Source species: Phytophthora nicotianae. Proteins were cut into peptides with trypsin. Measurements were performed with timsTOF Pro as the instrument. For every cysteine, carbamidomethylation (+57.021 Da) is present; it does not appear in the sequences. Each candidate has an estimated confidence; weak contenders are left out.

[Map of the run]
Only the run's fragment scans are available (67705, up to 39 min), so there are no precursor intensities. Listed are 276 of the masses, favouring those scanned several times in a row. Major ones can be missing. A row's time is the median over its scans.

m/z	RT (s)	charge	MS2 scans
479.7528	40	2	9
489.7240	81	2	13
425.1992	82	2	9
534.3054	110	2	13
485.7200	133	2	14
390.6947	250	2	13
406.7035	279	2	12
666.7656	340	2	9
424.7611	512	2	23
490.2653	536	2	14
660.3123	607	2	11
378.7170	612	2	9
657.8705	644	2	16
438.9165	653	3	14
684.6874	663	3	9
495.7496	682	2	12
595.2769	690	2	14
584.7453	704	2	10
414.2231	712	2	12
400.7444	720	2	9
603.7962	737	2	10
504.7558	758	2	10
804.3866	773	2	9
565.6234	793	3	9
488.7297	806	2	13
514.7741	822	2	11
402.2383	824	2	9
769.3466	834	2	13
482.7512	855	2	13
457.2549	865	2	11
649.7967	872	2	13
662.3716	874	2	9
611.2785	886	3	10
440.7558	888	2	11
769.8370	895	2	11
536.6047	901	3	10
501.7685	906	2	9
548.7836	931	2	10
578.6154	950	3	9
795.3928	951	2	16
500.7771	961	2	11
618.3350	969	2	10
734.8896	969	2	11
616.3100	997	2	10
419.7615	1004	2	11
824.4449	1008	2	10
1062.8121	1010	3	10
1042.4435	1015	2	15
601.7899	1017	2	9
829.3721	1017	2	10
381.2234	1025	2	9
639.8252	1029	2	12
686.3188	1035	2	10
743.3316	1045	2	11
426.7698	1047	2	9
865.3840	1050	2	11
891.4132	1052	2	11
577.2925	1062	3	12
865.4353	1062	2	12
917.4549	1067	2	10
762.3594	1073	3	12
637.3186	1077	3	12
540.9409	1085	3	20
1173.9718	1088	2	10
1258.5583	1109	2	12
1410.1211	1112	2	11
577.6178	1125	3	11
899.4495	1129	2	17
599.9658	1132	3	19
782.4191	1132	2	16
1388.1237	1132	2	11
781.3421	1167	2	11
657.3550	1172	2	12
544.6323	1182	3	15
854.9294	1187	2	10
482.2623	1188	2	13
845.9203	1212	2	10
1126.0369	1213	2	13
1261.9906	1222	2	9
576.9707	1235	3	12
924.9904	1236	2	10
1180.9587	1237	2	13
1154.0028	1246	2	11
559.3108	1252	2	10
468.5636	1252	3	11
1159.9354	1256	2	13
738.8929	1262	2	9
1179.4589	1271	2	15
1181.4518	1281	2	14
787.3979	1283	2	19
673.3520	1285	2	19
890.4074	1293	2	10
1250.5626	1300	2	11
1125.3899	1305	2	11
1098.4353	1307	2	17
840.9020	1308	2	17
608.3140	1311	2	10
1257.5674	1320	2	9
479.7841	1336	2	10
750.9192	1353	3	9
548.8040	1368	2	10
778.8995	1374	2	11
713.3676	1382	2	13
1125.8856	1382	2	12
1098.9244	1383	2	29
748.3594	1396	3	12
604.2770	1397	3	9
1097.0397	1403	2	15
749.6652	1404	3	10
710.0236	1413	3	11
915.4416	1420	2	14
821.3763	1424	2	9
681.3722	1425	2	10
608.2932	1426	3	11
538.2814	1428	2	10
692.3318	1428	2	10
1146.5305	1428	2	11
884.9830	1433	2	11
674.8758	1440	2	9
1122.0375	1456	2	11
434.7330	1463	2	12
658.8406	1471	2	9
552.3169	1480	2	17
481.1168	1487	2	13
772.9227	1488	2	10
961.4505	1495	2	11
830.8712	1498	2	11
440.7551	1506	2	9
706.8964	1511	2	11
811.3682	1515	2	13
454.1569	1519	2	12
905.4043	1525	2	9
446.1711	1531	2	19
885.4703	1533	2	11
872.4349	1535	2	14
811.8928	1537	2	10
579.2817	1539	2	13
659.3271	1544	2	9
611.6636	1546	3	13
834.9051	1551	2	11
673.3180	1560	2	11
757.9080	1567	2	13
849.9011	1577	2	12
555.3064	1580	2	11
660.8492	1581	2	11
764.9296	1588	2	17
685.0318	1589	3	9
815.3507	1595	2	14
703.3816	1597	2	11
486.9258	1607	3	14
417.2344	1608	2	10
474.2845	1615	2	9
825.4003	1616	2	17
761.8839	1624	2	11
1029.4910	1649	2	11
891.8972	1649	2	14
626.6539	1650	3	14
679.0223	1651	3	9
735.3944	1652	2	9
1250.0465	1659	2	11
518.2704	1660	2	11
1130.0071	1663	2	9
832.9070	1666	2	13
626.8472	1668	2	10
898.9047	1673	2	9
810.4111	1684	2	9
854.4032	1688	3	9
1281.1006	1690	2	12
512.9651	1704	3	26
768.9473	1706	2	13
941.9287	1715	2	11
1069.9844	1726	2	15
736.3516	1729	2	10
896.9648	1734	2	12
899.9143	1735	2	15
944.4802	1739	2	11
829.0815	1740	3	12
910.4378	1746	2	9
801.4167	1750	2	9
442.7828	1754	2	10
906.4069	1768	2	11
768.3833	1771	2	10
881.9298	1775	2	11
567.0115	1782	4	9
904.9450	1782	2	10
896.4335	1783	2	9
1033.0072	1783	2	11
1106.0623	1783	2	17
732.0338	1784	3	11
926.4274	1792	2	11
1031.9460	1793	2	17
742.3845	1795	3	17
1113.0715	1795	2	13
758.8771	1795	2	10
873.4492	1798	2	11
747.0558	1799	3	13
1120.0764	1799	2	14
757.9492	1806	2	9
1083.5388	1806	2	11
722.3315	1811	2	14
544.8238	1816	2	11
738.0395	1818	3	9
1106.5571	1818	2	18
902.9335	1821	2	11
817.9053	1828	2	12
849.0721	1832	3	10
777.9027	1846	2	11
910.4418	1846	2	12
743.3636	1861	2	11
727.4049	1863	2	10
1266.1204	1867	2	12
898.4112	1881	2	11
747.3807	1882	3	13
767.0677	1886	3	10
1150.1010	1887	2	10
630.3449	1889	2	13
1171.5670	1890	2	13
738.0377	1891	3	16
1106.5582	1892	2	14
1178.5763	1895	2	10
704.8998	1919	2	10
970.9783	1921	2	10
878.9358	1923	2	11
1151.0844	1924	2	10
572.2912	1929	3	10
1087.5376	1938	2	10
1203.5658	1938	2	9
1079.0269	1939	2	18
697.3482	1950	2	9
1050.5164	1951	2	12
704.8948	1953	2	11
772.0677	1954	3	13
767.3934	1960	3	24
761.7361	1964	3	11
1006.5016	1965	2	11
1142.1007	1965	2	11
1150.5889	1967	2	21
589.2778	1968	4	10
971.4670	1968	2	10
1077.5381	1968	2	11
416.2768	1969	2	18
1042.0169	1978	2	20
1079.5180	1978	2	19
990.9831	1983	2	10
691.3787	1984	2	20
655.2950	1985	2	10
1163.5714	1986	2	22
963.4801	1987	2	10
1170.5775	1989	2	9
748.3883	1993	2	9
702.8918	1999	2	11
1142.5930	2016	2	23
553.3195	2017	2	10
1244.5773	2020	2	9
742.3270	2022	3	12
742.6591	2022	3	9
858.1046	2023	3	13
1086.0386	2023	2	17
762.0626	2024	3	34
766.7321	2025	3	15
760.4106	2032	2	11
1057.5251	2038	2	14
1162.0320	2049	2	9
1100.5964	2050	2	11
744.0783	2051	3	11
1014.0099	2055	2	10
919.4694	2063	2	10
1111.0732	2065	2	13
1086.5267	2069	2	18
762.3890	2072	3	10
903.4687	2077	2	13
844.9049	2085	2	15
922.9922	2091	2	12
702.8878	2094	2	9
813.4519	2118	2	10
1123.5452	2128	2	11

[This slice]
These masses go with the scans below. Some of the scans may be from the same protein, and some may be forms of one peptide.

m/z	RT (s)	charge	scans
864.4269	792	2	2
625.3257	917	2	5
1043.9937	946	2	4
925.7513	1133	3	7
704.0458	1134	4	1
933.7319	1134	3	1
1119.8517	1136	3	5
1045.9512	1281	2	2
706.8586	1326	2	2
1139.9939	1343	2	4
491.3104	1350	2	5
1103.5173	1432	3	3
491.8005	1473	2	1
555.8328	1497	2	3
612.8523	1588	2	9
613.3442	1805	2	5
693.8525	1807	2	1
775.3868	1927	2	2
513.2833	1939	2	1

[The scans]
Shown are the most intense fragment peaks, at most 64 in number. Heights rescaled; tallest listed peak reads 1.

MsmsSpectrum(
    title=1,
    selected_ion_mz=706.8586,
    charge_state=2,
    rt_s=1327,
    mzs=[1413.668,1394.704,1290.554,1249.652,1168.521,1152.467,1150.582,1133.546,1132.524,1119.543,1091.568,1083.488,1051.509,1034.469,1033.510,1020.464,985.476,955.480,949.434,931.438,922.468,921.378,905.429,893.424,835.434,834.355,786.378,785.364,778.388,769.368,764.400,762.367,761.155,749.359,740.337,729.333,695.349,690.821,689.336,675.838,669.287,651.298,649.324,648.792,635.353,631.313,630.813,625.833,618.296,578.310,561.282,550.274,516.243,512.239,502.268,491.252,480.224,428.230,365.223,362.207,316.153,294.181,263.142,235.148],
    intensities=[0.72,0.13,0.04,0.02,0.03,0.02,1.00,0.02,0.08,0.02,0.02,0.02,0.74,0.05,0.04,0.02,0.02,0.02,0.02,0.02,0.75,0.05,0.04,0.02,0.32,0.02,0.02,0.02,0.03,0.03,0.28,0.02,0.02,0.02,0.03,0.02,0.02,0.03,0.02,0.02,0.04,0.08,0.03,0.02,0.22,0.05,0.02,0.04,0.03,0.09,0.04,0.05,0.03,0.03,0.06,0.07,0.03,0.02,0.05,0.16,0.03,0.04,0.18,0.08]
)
Possible peptides:
  YVVESAEGNVAFK: high, 99%
From: PX domain-containing protein (L917_00637, W2M056)
Peak annotations:
235.148: a2
263.142: b2
294.181: y2
316.153: VES internal
362.207: b3
365.223: y3
491.252: b4
631.313: b6-18
635.353: y6
649.324: b6
764.400: y7
835.434: y8
905.429: y9-17
922.468: y9
931.438: b9-18
949.434: b9
1033.510: y10-18
1034.469: y10-17
1051.509: y10
1119.543: b11
1133.546: y11-17
1150.582: y11
1249.652: y12

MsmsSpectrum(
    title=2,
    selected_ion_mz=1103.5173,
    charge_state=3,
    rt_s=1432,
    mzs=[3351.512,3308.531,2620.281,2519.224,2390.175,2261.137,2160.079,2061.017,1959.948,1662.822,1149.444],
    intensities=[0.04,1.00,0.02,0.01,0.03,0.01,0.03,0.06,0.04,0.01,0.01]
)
Possible peptides:
  AEETEETEETVTPAEPEAETSAEPAKELYK: fairly high, 90%
From: PX domain-containing protein (L917_00637, W2M056)
Peak annotations:
1149.444: b10
1662.822: y15
1959.948: y18
2061.017: y19
2160.079: y20
2261.137: y21
2390.175: y22
2519.224: y23
2620.281: y24
3308.531: p

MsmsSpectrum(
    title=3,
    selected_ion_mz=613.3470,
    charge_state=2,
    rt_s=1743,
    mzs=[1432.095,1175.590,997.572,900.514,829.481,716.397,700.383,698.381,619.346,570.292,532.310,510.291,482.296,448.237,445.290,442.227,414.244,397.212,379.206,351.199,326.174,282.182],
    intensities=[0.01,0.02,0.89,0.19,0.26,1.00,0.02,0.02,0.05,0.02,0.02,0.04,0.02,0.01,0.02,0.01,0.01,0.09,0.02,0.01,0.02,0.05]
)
Possible peptides:
  N(deam)LPALPSSGLGAK: fairly high, 95%
From: PX domain-containing protein (L917_00637, W2M056)
Peak annotations:
282.182: LPA internal
326.174: b3
397.212: b4
482.296: a5
510.291: b5
532.310: y6
619.346: y7
698.381: y8-18
716.397: y8
829.481: y9
900.514: y10
997.572: y11

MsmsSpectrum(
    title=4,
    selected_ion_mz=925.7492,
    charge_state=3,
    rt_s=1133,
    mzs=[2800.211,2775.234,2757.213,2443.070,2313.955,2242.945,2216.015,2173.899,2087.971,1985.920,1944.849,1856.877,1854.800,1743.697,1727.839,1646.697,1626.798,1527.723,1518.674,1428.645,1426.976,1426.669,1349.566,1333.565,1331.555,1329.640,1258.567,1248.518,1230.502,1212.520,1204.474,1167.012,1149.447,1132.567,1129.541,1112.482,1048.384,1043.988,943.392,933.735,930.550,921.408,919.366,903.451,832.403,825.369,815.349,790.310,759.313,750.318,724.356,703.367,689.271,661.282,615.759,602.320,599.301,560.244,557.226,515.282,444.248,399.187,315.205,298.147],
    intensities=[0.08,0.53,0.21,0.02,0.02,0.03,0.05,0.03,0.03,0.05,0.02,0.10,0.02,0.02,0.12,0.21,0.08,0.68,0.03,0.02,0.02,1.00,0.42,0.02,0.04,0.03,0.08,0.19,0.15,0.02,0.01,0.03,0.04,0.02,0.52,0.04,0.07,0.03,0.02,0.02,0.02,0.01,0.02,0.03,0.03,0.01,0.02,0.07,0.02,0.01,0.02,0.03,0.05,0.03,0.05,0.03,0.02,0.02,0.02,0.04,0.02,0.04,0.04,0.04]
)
Relative to scan 2, this peptide measures about 533.30 Da lighter. The peaks in common include that scan's b10. Moved by the same mass: that scan's y15 to 1129.541 (y11 here), y18 to 1426.669 (y14 here), y19 to 1527.723 (y15 here), y20 to 1626.798 (y16 here), y21 to 1727.839 (y17 here).
Possible peptides:
  AEETEETEETVTPAEPEAETSAEPAK: high, 99%
From: PX domain-containing protein (L917_00637, W2M056)
Peak annotations:
315.205: y3
399.187: TPAE internal
444.248: y4
515.282: y5
602.320: y6
689.271: b6
703.367: y7
790.310: b7
832.403: y8
903.451: y9
919.366: b8
1043.988: y20(2+)
1048.384: b9
1129.541: y11
1149.447: b10
1230.502: b11-18
1248.518: b11
1258.567: y12
1329.640: y13
1331.555: b12-18
1349.566: b12
1426.669: y14
1527.723: y15
1626.798: y16
1646.697: b15
1727.839: y17
1854.800: b17-18
1856.877: y18
1985.920: y19
2173.899: b20
2216.015: y21
2242.945: b21-18
2313.955: b22-18
2775.234: p

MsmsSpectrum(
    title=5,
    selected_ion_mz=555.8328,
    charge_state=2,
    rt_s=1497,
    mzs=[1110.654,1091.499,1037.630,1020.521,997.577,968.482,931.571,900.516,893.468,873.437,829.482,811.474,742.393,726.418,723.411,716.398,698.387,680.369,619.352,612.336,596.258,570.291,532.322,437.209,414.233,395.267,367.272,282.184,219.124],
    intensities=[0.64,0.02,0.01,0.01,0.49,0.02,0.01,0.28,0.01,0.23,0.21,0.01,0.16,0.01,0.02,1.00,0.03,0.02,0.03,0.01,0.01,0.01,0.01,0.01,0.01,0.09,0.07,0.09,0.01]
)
Against scan 3, the neutral mass is about 115.03 Da lighter. Shared peaks include that scan's y6, y7, y8, y9, y10 and y11. Moved by the same mass: scan 3's b4 to 282.184 (b3 here), b5 to 395.267 (b4 here).
Possible peptides:
  LPALPSSGLGAK: high, 99%
From: PX domain-containing protein (L917_00637, W2M056)
Peak annotations:
282.184: b3
367.272: a4
395.267: b4
532.322: y6
619.352: y7
698.387: y8-18
716.398: y8
723.411: b8
811.474: y9-18
829.482: y9
900.516: y10
997.577: y11
1110.654: p

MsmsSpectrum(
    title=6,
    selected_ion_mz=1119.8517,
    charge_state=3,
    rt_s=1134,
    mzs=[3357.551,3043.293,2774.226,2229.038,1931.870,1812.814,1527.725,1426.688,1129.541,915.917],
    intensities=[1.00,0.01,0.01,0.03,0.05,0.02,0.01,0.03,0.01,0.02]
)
Against scan 4, the neutral mass is about 582.31 Da heavier. Shared peaks include scan 4's y11, y14 and y15. Shifted by that mass: scan 4's b12 to 1931.870 (b17 here).
Possible peptides:
  VEEPKAEETEETEETVTPAEPEAETSAEPAK: low, 60%
From: PX domain-containing protein (L917_00637, W2M056), if the peptide is right
Peak annotations:
915.917: b16(2+)
1129.541: y11
1426.688: y14
1527.725: y15
1812.814: b16-18
1931.870: b17
3357.551: p

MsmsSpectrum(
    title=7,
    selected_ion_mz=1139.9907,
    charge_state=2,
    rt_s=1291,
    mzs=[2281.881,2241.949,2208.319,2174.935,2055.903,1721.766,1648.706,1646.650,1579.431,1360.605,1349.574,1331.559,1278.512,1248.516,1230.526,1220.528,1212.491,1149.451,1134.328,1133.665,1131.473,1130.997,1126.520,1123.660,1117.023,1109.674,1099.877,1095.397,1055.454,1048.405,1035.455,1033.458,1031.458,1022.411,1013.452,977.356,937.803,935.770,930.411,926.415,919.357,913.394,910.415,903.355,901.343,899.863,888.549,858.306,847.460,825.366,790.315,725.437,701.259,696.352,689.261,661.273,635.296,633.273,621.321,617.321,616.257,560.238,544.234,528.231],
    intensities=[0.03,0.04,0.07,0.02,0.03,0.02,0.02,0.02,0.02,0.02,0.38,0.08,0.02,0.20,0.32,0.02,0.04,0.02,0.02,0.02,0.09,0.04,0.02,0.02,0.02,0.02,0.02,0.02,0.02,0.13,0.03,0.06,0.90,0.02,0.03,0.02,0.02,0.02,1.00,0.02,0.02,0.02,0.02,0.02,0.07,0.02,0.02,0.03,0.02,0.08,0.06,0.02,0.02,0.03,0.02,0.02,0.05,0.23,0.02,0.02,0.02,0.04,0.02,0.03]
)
Against scan 4, the neutral mass is about 496.26 Da lighter. The peaks in common include that scan's b6, b7, b8, b9, b10, b11 and b12. Shifted by that mass: scan 4's y11 to 633.273 (y6 here), y14 to 930.411 (y9 here), y15 to 1031.458 (y10 here), y18 to 1360.605 (y13 here).
Possible peptides:
  AEETEETEETVTPAEPEAETS: fairly high, 90%
From: PX domain-containing protein (L917_00637, W2M056)
Peak annotations:
528.231: PEAET internal
633.273: y6
661.273: a6
689.261: b6
790.315: b7
901.343: b8-18
919.357: b8
930.411: y9
1013.452: y10-18
1031.458: y10
1048.405: b9
1130.997: p-18(2+)
1131.473: p-17(2+)
1149.451: b10
1220.528: a11
1248.516: b11
1331.559: b12-18
1349.574: b12
1360.605: y13

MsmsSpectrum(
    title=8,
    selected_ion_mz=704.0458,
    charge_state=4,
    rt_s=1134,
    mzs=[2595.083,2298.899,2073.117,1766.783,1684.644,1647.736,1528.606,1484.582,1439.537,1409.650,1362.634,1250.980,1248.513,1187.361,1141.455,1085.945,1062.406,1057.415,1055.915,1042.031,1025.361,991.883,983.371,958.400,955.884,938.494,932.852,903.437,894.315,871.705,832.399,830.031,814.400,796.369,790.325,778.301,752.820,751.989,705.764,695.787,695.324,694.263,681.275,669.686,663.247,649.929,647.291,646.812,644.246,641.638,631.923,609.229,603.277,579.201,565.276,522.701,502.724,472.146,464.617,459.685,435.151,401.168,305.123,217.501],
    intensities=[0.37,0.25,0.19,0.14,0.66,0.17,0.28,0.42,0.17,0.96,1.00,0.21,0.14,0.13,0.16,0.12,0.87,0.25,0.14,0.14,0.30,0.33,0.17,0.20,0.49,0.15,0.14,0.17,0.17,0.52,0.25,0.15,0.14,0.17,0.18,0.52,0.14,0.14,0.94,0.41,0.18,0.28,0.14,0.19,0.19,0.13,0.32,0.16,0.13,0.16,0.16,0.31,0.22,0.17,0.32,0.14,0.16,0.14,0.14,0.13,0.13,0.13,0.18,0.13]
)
Possible peptides:
  AEETEETEETVTPAEPEAETSAEPAK and a calcium ion in place of two protons (+37.947 Da), position not fixed by the fragments: very low, 25%
From: PX domain-containing protein (L917_00637, W2M056), if the peptide is right
Peak annotations:
565.276: y11(2+)
790.325: b7
814.400: y8-18
832.399: y8
903.437: y9
1409.650: y14-17
1484.582: b13
1684.644: b15
2298.899: b21
2595.083: y24-18

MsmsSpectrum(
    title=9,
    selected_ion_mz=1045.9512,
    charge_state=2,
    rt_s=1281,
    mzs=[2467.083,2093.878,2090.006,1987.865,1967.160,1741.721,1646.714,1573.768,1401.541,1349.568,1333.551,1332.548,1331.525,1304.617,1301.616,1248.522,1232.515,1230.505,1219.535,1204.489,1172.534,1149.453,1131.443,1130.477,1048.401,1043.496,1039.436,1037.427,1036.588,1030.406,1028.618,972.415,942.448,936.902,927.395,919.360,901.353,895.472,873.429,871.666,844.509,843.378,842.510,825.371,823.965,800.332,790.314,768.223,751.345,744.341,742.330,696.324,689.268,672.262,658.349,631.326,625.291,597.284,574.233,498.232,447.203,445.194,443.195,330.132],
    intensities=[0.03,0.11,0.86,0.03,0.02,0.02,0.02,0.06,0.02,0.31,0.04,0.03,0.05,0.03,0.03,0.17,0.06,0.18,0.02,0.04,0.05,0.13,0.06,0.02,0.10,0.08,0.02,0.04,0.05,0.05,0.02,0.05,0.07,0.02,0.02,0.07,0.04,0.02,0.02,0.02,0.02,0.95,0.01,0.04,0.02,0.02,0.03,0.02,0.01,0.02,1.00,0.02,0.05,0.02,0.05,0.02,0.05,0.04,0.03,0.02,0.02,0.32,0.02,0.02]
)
Compared with scan 7, this peptide measures about 188.08 Da lighter. Shared peaks include scan 7's b6, b7, b8, b9, b10, b11 and b12. Moved by the same mass: scan 7's y6 to 445.194 (y4 here), y9 to 742.330 (y7 here), y10 to 843.378 (y8 here), y13 to 1172.534 (y11 here).
Possible peptides:
  AEETEETEETVTPAEPEAE: high, 99%
From: PX domain-containing protein (L917_00637, W2M056)
Peak annotations:
330.132: b3
445.194: y4
574.233: y5
689.268: b6
742.330: y7
790.314: b7
825.371: y8-18
843.378: y8
901.353: b8-18
919.360: b8
942.448: y9
1037.427: p-17(2+)
1043.496: y10
1048.401: b9
1131.443: b10-18
1149.453: b10
1172.534: y11
1230.505: b11-18
1248.522: b11
1349.568: b12
1646.714: b15

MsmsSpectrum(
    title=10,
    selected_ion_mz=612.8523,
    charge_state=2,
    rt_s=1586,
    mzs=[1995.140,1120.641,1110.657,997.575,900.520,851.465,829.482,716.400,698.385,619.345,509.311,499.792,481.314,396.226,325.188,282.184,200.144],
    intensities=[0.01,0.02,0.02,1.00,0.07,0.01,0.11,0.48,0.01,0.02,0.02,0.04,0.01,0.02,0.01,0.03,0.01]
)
Against scan 3, this peptide measures about 0.99 Da lighter. Shared peaks include scan 3's y7, y8, y9, y10 and y11. Moved by the same mass: that scan's b3 to 325.188, b4 to 396.226, b5 to 509.311.
Possible peptides:
  NLPALPSSGLGAK: high, 99%
From: PX domain-containing protein (L917_00637, W2M056)
Peak annotations:
282.184: LPA internal
325.188: b3
396.226: b4
481.314: a5
509.311: b5
619.345: y7
698.385: y8-18
716.400: y8
829.482: y9
900.520: y10
997.575: y11
1110.657: y12

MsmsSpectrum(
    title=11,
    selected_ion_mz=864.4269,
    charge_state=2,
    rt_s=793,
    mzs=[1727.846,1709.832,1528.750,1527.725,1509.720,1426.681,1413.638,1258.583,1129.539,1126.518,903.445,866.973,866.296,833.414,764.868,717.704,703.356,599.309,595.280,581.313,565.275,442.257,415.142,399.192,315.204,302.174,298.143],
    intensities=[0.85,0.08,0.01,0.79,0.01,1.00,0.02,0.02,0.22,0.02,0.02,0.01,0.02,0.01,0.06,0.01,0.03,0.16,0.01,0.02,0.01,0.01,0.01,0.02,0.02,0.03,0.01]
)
Relative to scan 4, this peptide measures about 1047.39 Da lighter. Recurring here: scan 4's y3, y7, y9, y11, y12, y14 and y15. Shifted by that mass: scan 4's b12 to 302.174 (b3 here), b15 to 599.309 (b6 here), b20 to 1126.518 (b11 here).
Possible peptides:
  TVTPAEPEAETSAEPAK: high, 99%
From: PX domain-containing protein (L917_00637, W2M056)
Peak annotations:
298.143: PAE internal
302.174: b3
315.204: y3
399.192: TPAE internal
565.275: y11(2+)
599.309: b6
703.356: y7
903.445: y9
1126.518: b11
1129.539: y11
1258.583: y12
1413.638: b14
1426.681: y14
1509.720: y15-18
1527.725: y15
1727.846: p

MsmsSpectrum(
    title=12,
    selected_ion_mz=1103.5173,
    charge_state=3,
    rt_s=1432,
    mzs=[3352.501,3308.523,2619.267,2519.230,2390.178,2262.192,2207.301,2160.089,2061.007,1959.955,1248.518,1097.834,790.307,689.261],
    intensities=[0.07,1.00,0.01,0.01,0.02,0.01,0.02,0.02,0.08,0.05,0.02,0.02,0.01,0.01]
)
The same precursor as scan 2 and at about the same time. The peaks in common include scan 2's y18, y19, y20, y22 and y23.
Possible peptides:
  AEETEETEETVTPAEPEAETSAEPAKELYK: low, 60%
From: PX domain-containing protein (L917_00637, W2M056), if the peptide is right
Peak annotations:
689.261: b6
790.307: b7
1097.834: p-17(3+)
1248.518: b11
1959.955: y18
2061.007: y19
2160.089: y20
2390.178: y22
2519.230: y23
3308.523: p

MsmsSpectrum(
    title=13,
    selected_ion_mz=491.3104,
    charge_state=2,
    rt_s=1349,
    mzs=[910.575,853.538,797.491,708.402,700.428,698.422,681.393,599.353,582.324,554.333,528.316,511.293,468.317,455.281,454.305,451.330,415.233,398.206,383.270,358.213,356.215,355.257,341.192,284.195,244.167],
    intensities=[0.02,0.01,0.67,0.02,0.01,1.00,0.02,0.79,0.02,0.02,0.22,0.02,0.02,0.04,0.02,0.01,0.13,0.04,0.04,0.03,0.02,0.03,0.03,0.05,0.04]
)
Possible peptides:
  ALVVALGNPK: high, 99%
From: PX domain-containing protein (L917_00637, W2M056)
Peak annotations:
244.167: y2
284.195: b3
358.213: y3
383.270: b4
398.206: y4-17
415.233: y4
454.305: b5
511.293: y5-17
528.316: y5
582.324: y6-17
599.353: y6
681.393: y7-17
698.422: y7
797.491: y8
910.575: y9

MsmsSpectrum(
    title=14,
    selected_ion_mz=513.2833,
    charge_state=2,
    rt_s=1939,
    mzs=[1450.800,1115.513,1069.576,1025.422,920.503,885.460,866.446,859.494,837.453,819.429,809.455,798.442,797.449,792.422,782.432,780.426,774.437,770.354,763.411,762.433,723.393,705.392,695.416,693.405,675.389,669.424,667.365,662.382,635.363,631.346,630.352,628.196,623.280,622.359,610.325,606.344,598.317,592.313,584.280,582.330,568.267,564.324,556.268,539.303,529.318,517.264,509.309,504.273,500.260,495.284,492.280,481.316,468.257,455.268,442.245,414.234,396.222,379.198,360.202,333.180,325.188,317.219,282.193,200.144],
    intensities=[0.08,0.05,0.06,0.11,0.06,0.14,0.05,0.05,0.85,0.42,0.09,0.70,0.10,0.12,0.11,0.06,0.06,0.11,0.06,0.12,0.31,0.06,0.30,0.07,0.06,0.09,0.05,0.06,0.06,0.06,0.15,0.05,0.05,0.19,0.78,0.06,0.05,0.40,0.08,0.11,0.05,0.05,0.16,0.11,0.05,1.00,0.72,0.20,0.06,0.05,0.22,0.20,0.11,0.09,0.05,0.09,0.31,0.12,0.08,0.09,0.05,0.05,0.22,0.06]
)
Against scan 10, the neutral mass is about 199.14 Da lighter. Recurring here: scan 10's b3, b4 and b5. Moved by the same mass: scan 10's y8 to 517.264 (y6 here), y9 to 630.352 (y7 here), y11 to 798.442 (y9 here).
Possible peptides:
  NLPALPSSGLG: high, 99%
From: PX domain-containing protein (L917_00637, W2M056)
Peak annotations:
200.144: a2
325.188: b3
333.180: y4
379.198: b4-17
396.222: b4
481.316: a5
492.280: b5-17
504.273: p-18(2+)
509.309: b5
517.264: y6
630.352: y7
675.389: b7-18
693.405: b7
762.433: b8-18
763.411: b8-17
780.426: b8
798.442: y9
809.455: a9
819.429: b9-18
837.453: b9

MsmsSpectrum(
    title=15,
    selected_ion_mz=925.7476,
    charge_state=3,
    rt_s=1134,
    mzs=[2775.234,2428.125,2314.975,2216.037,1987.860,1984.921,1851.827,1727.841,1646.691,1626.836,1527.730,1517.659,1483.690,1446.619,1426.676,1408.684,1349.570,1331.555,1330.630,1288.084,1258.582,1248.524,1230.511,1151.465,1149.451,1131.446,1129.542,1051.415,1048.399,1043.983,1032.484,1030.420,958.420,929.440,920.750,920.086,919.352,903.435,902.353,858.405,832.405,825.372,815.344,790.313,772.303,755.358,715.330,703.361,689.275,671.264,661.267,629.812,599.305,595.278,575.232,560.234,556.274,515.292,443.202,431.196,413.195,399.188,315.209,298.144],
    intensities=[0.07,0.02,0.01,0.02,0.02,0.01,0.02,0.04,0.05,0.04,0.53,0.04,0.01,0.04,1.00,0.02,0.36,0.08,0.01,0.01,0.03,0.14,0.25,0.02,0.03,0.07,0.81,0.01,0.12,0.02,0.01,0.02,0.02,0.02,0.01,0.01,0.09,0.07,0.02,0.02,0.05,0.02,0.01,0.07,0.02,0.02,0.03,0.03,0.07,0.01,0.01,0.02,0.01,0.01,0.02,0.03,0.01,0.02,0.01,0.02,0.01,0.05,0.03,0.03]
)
The same precursor as scan 4 and at about the same time. Shared peaks include scan 4's y9, y11, y12, y14, y15, y17, y20(2+) and y21.
Possible peptides:
  AEETEETEETVTPAEPEAETSAEPAK: high, 99%
From: PX domain-containing protein (L917_00637, W2M056)
Peak annotations:
399.188: TPAE internal
515.292: y5
556.274: y11-18(2+)
595.278: PAEPEA internal
661.267: a6
671.264: b6-18
689.275: b6
703.361: y7
755.358: y15-18(2+)
772.303: b7-18
790.313: b7
832.405: y8
903.435: y9
919.352: b8
920.086: p-17(3+)
1032.484: y10
1043.983: y20(2+)
1048.399: b9
1129.542: y11
1131.446: b10-18
1149.451: b10
1230.511: b11-18
1248.524: b11
1258.582: y12
1288.084: y24(2+)
1331.555: b12-18
1349.570: b12
1408.684: y14-18
1426.676: y14
1446.619: b13
1517.659: b14
1527.730: y15
1646.691: b15
1727.841: y17
2216.037: y21
2428.125: y23-18
2775.234: p

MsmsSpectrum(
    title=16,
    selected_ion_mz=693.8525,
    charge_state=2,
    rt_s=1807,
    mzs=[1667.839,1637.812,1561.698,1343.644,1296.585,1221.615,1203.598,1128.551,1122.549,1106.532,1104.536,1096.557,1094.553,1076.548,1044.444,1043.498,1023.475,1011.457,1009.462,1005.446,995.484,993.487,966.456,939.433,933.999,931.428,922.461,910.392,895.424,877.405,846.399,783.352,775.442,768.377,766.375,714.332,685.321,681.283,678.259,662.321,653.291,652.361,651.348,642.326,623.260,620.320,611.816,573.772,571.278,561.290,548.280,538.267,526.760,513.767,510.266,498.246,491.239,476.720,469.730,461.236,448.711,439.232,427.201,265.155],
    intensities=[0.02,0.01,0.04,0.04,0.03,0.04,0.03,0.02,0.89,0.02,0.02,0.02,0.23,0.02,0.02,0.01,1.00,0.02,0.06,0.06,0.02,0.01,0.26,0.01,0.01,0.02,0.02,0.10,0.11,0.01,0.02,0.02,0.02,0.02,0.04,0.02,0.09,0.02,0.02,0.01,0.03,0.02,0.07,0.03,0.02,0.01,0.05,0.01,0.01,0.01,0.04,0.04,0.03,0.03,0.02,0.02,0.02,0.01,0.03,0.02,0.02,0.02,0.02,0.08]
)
Possible peptides:
  ITGHEIDEAGVVF: high, 99%
From: PX domain-containing protein (L917_00637, W2M056)
Peak annotations:
265.155: y2
510.266: a5
538.267: b5
651.348: b6
766.375: b7
877.405: b8-18
895.424: b8
966.456: b9
995.484: a10
1023.475: b10
1094.553: a11
1104.536: b11-18
1122.549: b11
1203.598: b12-18
1221.615: b12

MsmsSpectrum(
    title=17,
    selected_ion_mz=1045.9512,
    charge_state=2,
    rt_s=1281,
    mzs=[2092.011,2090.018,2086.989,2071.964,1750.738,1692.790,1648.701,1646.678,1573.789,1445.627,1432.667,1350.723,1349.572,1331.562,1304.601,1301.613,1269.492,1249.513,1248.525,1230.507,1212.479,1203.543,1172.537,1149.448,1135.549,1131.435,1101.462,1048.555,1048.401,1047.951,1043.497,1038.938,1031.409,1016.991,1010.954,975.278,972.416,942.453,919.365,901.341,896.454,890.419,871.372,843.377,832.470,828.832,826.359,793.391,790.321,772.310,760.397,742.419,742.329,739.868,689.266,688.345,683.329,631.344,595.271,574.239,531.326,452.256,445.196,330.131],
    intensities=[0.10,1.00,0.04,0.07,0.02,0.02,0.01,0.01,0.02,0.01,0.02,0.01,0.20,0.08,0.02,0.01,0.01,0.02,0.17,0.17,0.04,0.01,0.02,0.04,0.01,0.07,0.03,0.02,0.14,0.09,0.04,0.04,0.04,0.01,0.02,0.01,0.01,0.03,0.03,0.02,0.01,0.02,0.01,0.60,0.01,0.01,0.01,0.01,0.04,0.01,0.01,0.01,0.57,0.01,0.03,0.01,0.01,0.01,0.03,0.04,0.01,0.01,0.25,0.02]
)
Same precursor as scan 9 and at about the same time. The peaks in common include scan 9's b12, y4, y5, y7, y8, y9, y10 and y11.
Possible peptides:
  AEETEETEETVTPAEPEAE: high, 99%
From: PX domain-containing protein (L917_00637, W2M056)
Peak annotations:
330.131: b3
445.196: y4
574.239: y5
689.266: b6
742.329: y7
772.310: b7-18
790.321: b7
843.377: y8
901.341: b8-18
919.365: b8
942.453: y9
1043.497: y10
1048.401: b9
1131.435: b10-18
1149.448: b10
1172.537: y11
1230.507: b11-18
1248.525: b11
1331.562: b12-18
1349.572: b12

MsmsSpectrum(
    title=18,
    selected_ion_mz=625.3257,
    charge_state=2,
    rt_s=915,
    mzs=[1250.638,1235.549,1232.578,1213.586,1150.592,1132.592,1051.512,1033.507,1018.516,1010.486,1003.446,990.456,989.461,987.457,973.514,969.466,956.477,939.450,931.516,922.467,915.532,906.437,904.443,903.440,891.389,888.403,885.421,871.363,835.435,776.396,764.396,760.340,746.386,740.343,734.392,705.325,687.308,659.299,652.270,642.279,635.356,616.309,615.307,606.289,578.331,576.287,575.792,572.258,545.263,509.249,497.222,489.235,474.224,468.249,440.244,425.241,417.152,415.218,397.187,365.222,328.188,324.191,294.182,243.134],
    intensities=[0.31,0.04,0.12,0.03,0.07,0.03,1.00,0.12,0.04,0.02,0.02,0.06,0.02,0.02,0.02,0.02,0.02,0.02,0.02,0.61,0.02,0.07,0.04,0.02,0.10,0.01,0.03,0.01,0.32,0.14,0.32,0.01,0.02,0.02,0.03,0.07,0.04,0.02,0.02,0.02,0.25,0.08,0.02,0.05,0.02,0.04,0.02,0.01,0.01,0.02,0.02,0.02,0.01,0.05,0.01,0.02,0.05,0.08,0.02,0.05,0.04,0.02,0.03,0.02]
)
Compared with scan 1, this peptide measures about 163.07 Da lighter. Recurring here: scan 1's y2, y3, y6, y7, y8, y9, y10 and y11. Moved by the same mass: scan 1's b4 to 328.188 (b3 here), b11 to 956.477 (b10 here).
Possible peptides:
  VVESAEGNVAFK: high, 99%
From: PX domain-containing protein (L917_00637, W2M056)
Peak annotations:
294.182: y2
328.188: b3
365.222: y3
415.218: b4
468.249: b5-18
575.792: y11(2+)
578.331: y5
615.307: b6
635.356: y6
746.386: y7-18
764.396: y7
835.435: y8
922.467: y9
939.450: b10-17
956.477: b10
1033.507: y10-18
1051.512: y10
1150.592: y11

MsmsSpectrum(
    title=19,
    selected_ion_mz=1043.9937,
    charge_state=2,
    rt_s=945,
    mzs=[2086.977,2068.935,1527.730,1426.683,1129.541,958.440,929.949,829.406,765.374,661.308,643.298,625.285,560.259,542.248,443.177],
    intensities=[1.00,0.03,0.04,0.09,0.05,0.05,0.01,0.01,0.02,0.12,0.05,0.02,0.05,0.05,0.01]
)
Compared with scan 11, this peptide measures about 359.13 Da heavier. Recurring here: scan 11's y11, y14 and y15. Moved by the same mass: scan 11's b3 to 661.308 (b6 here), b6 to 958.440 (b9 here).
Possible peptides:
  TEETVTPAEPEAETSAEPAK: low, 60%
From: PX domain-containing protein (L917_00637, W2M056), if the peptide is right
Peak annotations:
443.177: b4-18
542.248: b5-18
560.259: b5
643.298: b6-18
661.308: b6
829.406: b8
958.440: b9
1129.541: y11
1426.683: y14
1527.730: y15
2086.977: p

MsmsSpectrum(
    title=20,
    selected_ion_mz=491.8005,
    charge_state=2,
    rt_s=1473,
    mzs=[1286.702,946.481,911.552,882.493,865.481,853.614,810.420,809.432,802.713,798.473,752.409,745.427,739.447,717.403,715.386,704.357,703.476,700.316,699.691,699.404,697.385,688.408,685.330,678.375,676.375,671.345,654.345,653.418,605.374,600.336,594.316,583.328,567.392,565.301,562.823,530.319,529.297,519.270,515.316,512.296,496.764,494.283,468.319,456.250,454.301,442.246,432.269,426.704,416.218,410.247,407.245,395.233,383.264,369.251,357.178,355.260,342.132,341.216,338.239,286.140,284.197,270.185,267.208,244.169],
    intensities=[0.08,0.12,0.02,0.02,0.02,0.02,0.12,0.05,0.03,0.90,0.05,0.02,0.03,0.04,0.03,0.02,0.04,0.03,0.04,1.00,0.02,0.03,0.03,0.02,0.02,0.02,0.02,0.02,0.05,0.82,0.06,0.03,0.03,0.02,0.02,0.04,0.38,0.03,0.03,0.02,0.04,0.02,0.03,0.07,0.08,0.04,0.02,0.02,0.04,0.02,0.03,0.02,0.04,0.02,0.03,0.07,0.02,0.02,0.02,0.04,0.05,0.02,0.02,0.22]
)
Relative to scan 13, the neutral mass is about 0.98 Da heavier. The peaks in common include scan 13's b3, b4, b5 and y2. Moved by the same mass: scan 13's y4 to 416.218, y5 to 529.297, y6 to 600.336, y7 to 699.404, y8 to 798.473.
Possible peptides:
  ALVVALGN(deam)PK: high, 98%
From: PX domain-containing protein (L917_00637, W2M056)
Peak annotations:
244.169: y2
284.197: b3
286.140: LGN(deam) internal
341.216: VALG internal
357.178: ALGN(deam) internal
383.264: b4
416.218: y4
454.301: b5
529.297: y5
567.392: b6
600.336: y6
699.404: y7
739.447: b8
798.473: y8
911.552: y9

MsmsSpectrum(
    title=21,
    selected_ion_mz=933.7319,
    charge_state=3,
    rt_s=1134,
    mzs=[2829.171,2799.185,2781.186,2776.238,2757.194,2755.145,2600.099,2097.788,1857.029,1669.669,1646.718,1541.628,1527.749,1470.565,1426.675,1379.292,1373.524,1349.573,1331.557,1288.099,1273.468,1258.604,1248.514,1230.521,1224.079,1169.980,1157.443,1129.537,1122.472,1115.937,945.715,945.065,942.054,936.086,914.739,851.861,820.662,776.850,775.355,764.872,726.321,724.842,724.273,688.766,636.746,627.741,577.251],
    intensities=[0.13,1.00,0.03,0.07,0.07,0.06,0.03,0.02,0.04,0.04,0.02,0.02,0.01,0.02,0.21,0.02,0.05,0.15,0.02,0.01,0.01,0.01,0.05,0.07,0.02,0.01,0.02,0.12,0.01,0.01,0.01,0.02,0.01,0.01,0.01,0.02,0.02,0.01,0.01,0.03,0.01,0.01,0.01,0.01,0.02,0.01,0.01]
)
Possible peptides:
  AEETEETEETVTPAEPEAETSAEPAK and an aluminium ion in place of three protons (+23.958 Da), position not fixed by the fragments: low, 40%
From: PX domain-containing protein (L917_00637, W2M056), if the peptide is right
Peak annotations:
1129.537: y11
1258.604: y12
1373.524: b12
1426.675: y14
1470.565: b13
1541.628: b14
2799.185: p

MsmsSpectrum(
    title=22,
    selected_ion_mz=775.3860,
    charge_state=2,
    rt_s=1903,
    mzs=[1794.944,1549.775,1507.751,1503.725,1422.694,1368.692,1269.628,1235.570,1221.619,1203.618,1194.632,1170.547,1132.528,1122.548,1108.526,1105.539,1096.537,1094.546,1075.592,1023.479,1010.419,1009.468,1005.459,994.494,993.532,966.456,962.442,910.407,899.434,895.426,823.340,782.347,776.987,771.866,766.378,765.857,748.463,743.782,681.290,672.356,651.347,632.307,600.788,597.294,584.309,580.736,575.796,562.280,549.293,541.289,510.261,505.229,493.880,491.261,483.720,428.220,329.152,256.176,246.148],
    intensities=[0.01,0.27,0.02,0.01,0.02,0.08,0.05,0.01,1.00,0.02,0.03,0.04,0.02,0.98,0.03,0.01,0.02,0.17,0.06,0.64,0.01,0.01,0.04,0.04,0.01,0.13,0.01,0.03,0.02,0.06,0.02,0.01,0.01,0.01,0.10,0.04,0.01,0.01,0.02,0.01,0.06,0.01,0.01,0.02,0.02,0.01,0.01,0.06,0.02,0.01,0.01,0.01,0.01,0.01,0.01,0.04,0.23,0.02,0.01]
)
Against scan 16, the neutral mass is about 163.07 Da heavier. Shared peaks include that scan's b6, b7, b8, b9, b10, b11 and b12. Shifted by that mass: that scan's y2 to 428.220 (y3 here).
Possible peptides:
  ITGHEIDEAGVVFY: high, 99%
From: PX domain-containing protein (L917_00637, W2M056)
Peak annotations:
329.152: y2
428.220: y3
584.309: y5
651.347: b6
766.378: b7
895.426: b8
966.456: b9
994.494: y9-18
1005.459: b10-18
1023.479: b10
1094.546: a11
1122.548: b11
1203.618: b12-18
1221.619: b12
1368.692: b13

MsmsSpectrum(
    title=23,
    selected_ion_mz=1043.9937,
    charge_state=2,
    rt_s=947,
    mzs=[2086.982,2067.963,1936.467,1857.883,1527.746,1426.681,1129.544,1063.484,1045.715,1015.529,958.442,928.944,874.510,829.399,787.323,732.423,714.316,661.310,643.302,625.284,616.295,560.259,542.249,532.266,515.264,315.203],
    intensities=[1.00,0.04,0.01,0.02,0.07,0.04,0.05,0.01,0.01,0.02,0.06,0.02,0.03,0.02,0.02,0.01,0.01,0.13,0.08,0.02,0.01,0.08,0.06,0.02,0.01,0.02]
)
Relative to scan 11, this peptide measures about 359.13 Da heavier. Shared peaks include scan 11's y3, y11, y14 and y15. Shifted by that mass: scan 11's b3 to 661.310 (b6 here), b6 to 958.442 (b9 here).
Possible peptides:
  TEETVTPAEPEAETSAEPAK: fairly high, 90%
From: PX domain-containing protein (L917_00637, W2M056)
Peak annotations:
315.203: y3
532.266: a5
542.249: b5-18
560.259: b5
643.302: b6-18
661.310: b6
829.399: b8
928.944: y18(2+)
958.442: b9
1129.544: y11
1426.681: y14
1527.746: y15
2086.982: p

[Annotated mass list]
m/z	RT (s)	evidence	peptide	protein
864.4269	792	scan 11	TVTPAEPEAETSAEPAK	PX domain-containing protein (W2M056)
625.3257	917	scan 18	VVESAEGNVAFK	PX domain-containing protein (W2M056)
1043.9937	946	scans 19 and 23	TEETVTPAEPEAETSAEPAK	PX domain-containing protein (W2M056)
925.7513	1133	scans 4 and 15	AEETEETEETVTPAEPEAETSAEPAK	PX domain-containing protein (W2M056)
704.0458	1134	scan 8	AEETEETEETVTPAEPEAETSAEPAK with a calcium ion in place of two protons (+37.947 Da) (unlocalised) (only a guess)	PX domain-containing protein (W2M056), if the peptide is right
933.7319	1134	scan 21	AEETEETEETVTPAEPEAETSAEPAK, carrying an aluminium ion in place of three protons (+23.958 Da) at an undetermined site (only a guess)	PX domain-containing protein (W2M056), if the peptide is right
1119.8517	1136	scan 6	VEEPKAEETEETEETVTPAEPEAETSAEPAK (uncertain)	PX domain-containing protein (W2M056), if the peptide is right
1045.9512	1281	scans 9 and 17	AEETEETEETVTPAEPEAE	PX domain-containing protein (W2M056)
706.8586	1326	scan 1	YVVESAEGNVAFK	PX domain-containing protein (W2M056)
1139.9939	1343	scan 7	AEETEETEETVTPAEPEAETS	PX domain-containing protein (W2M056)
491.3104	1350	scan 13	ALVVALGNPK	PX domain-containing protein (W2M056)
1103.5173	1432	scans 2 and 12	AEETEETEETVTPAEPEAETSAEPAKELYK	PX domain-containing protein (W2M056)
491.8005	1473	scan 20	ALVVALGN(deam)PK	PX domain-containing protein (W2M056)
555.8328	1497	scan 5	LPALPSSGLGAK	PX domain-containing protein (W2M056)
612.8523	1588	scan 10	NLPALPSSGLGAK	PX domain-containing protein (W2M056)
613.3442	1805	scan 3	N(deam)LPALPSSGLGAK	PX domain-containing protein (W2M056)
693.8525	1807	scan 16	ITGHEIDEAGVVF	PX domain-containing protein (W2M056)
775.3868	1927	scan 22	ITGHEIDEAGVVFY	PX domain-containing protein (W2M056)
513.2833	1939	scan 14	NLPALPSSGLG	PX domain-containing protein (W2M056)

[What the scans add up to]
- Scans 1, 2, 3, 4, 5, 7, 9, 10, 11, 13, 14, 15, 16, 17, 18, 20, 22 and 23: 14 peptides of PX domain-containing protein (L917_00637, W2M056). These scans cover residues 96-151 and 159-181 of its 222 residues. Scans 6, 8, 12, 19 and 21 may belong here too.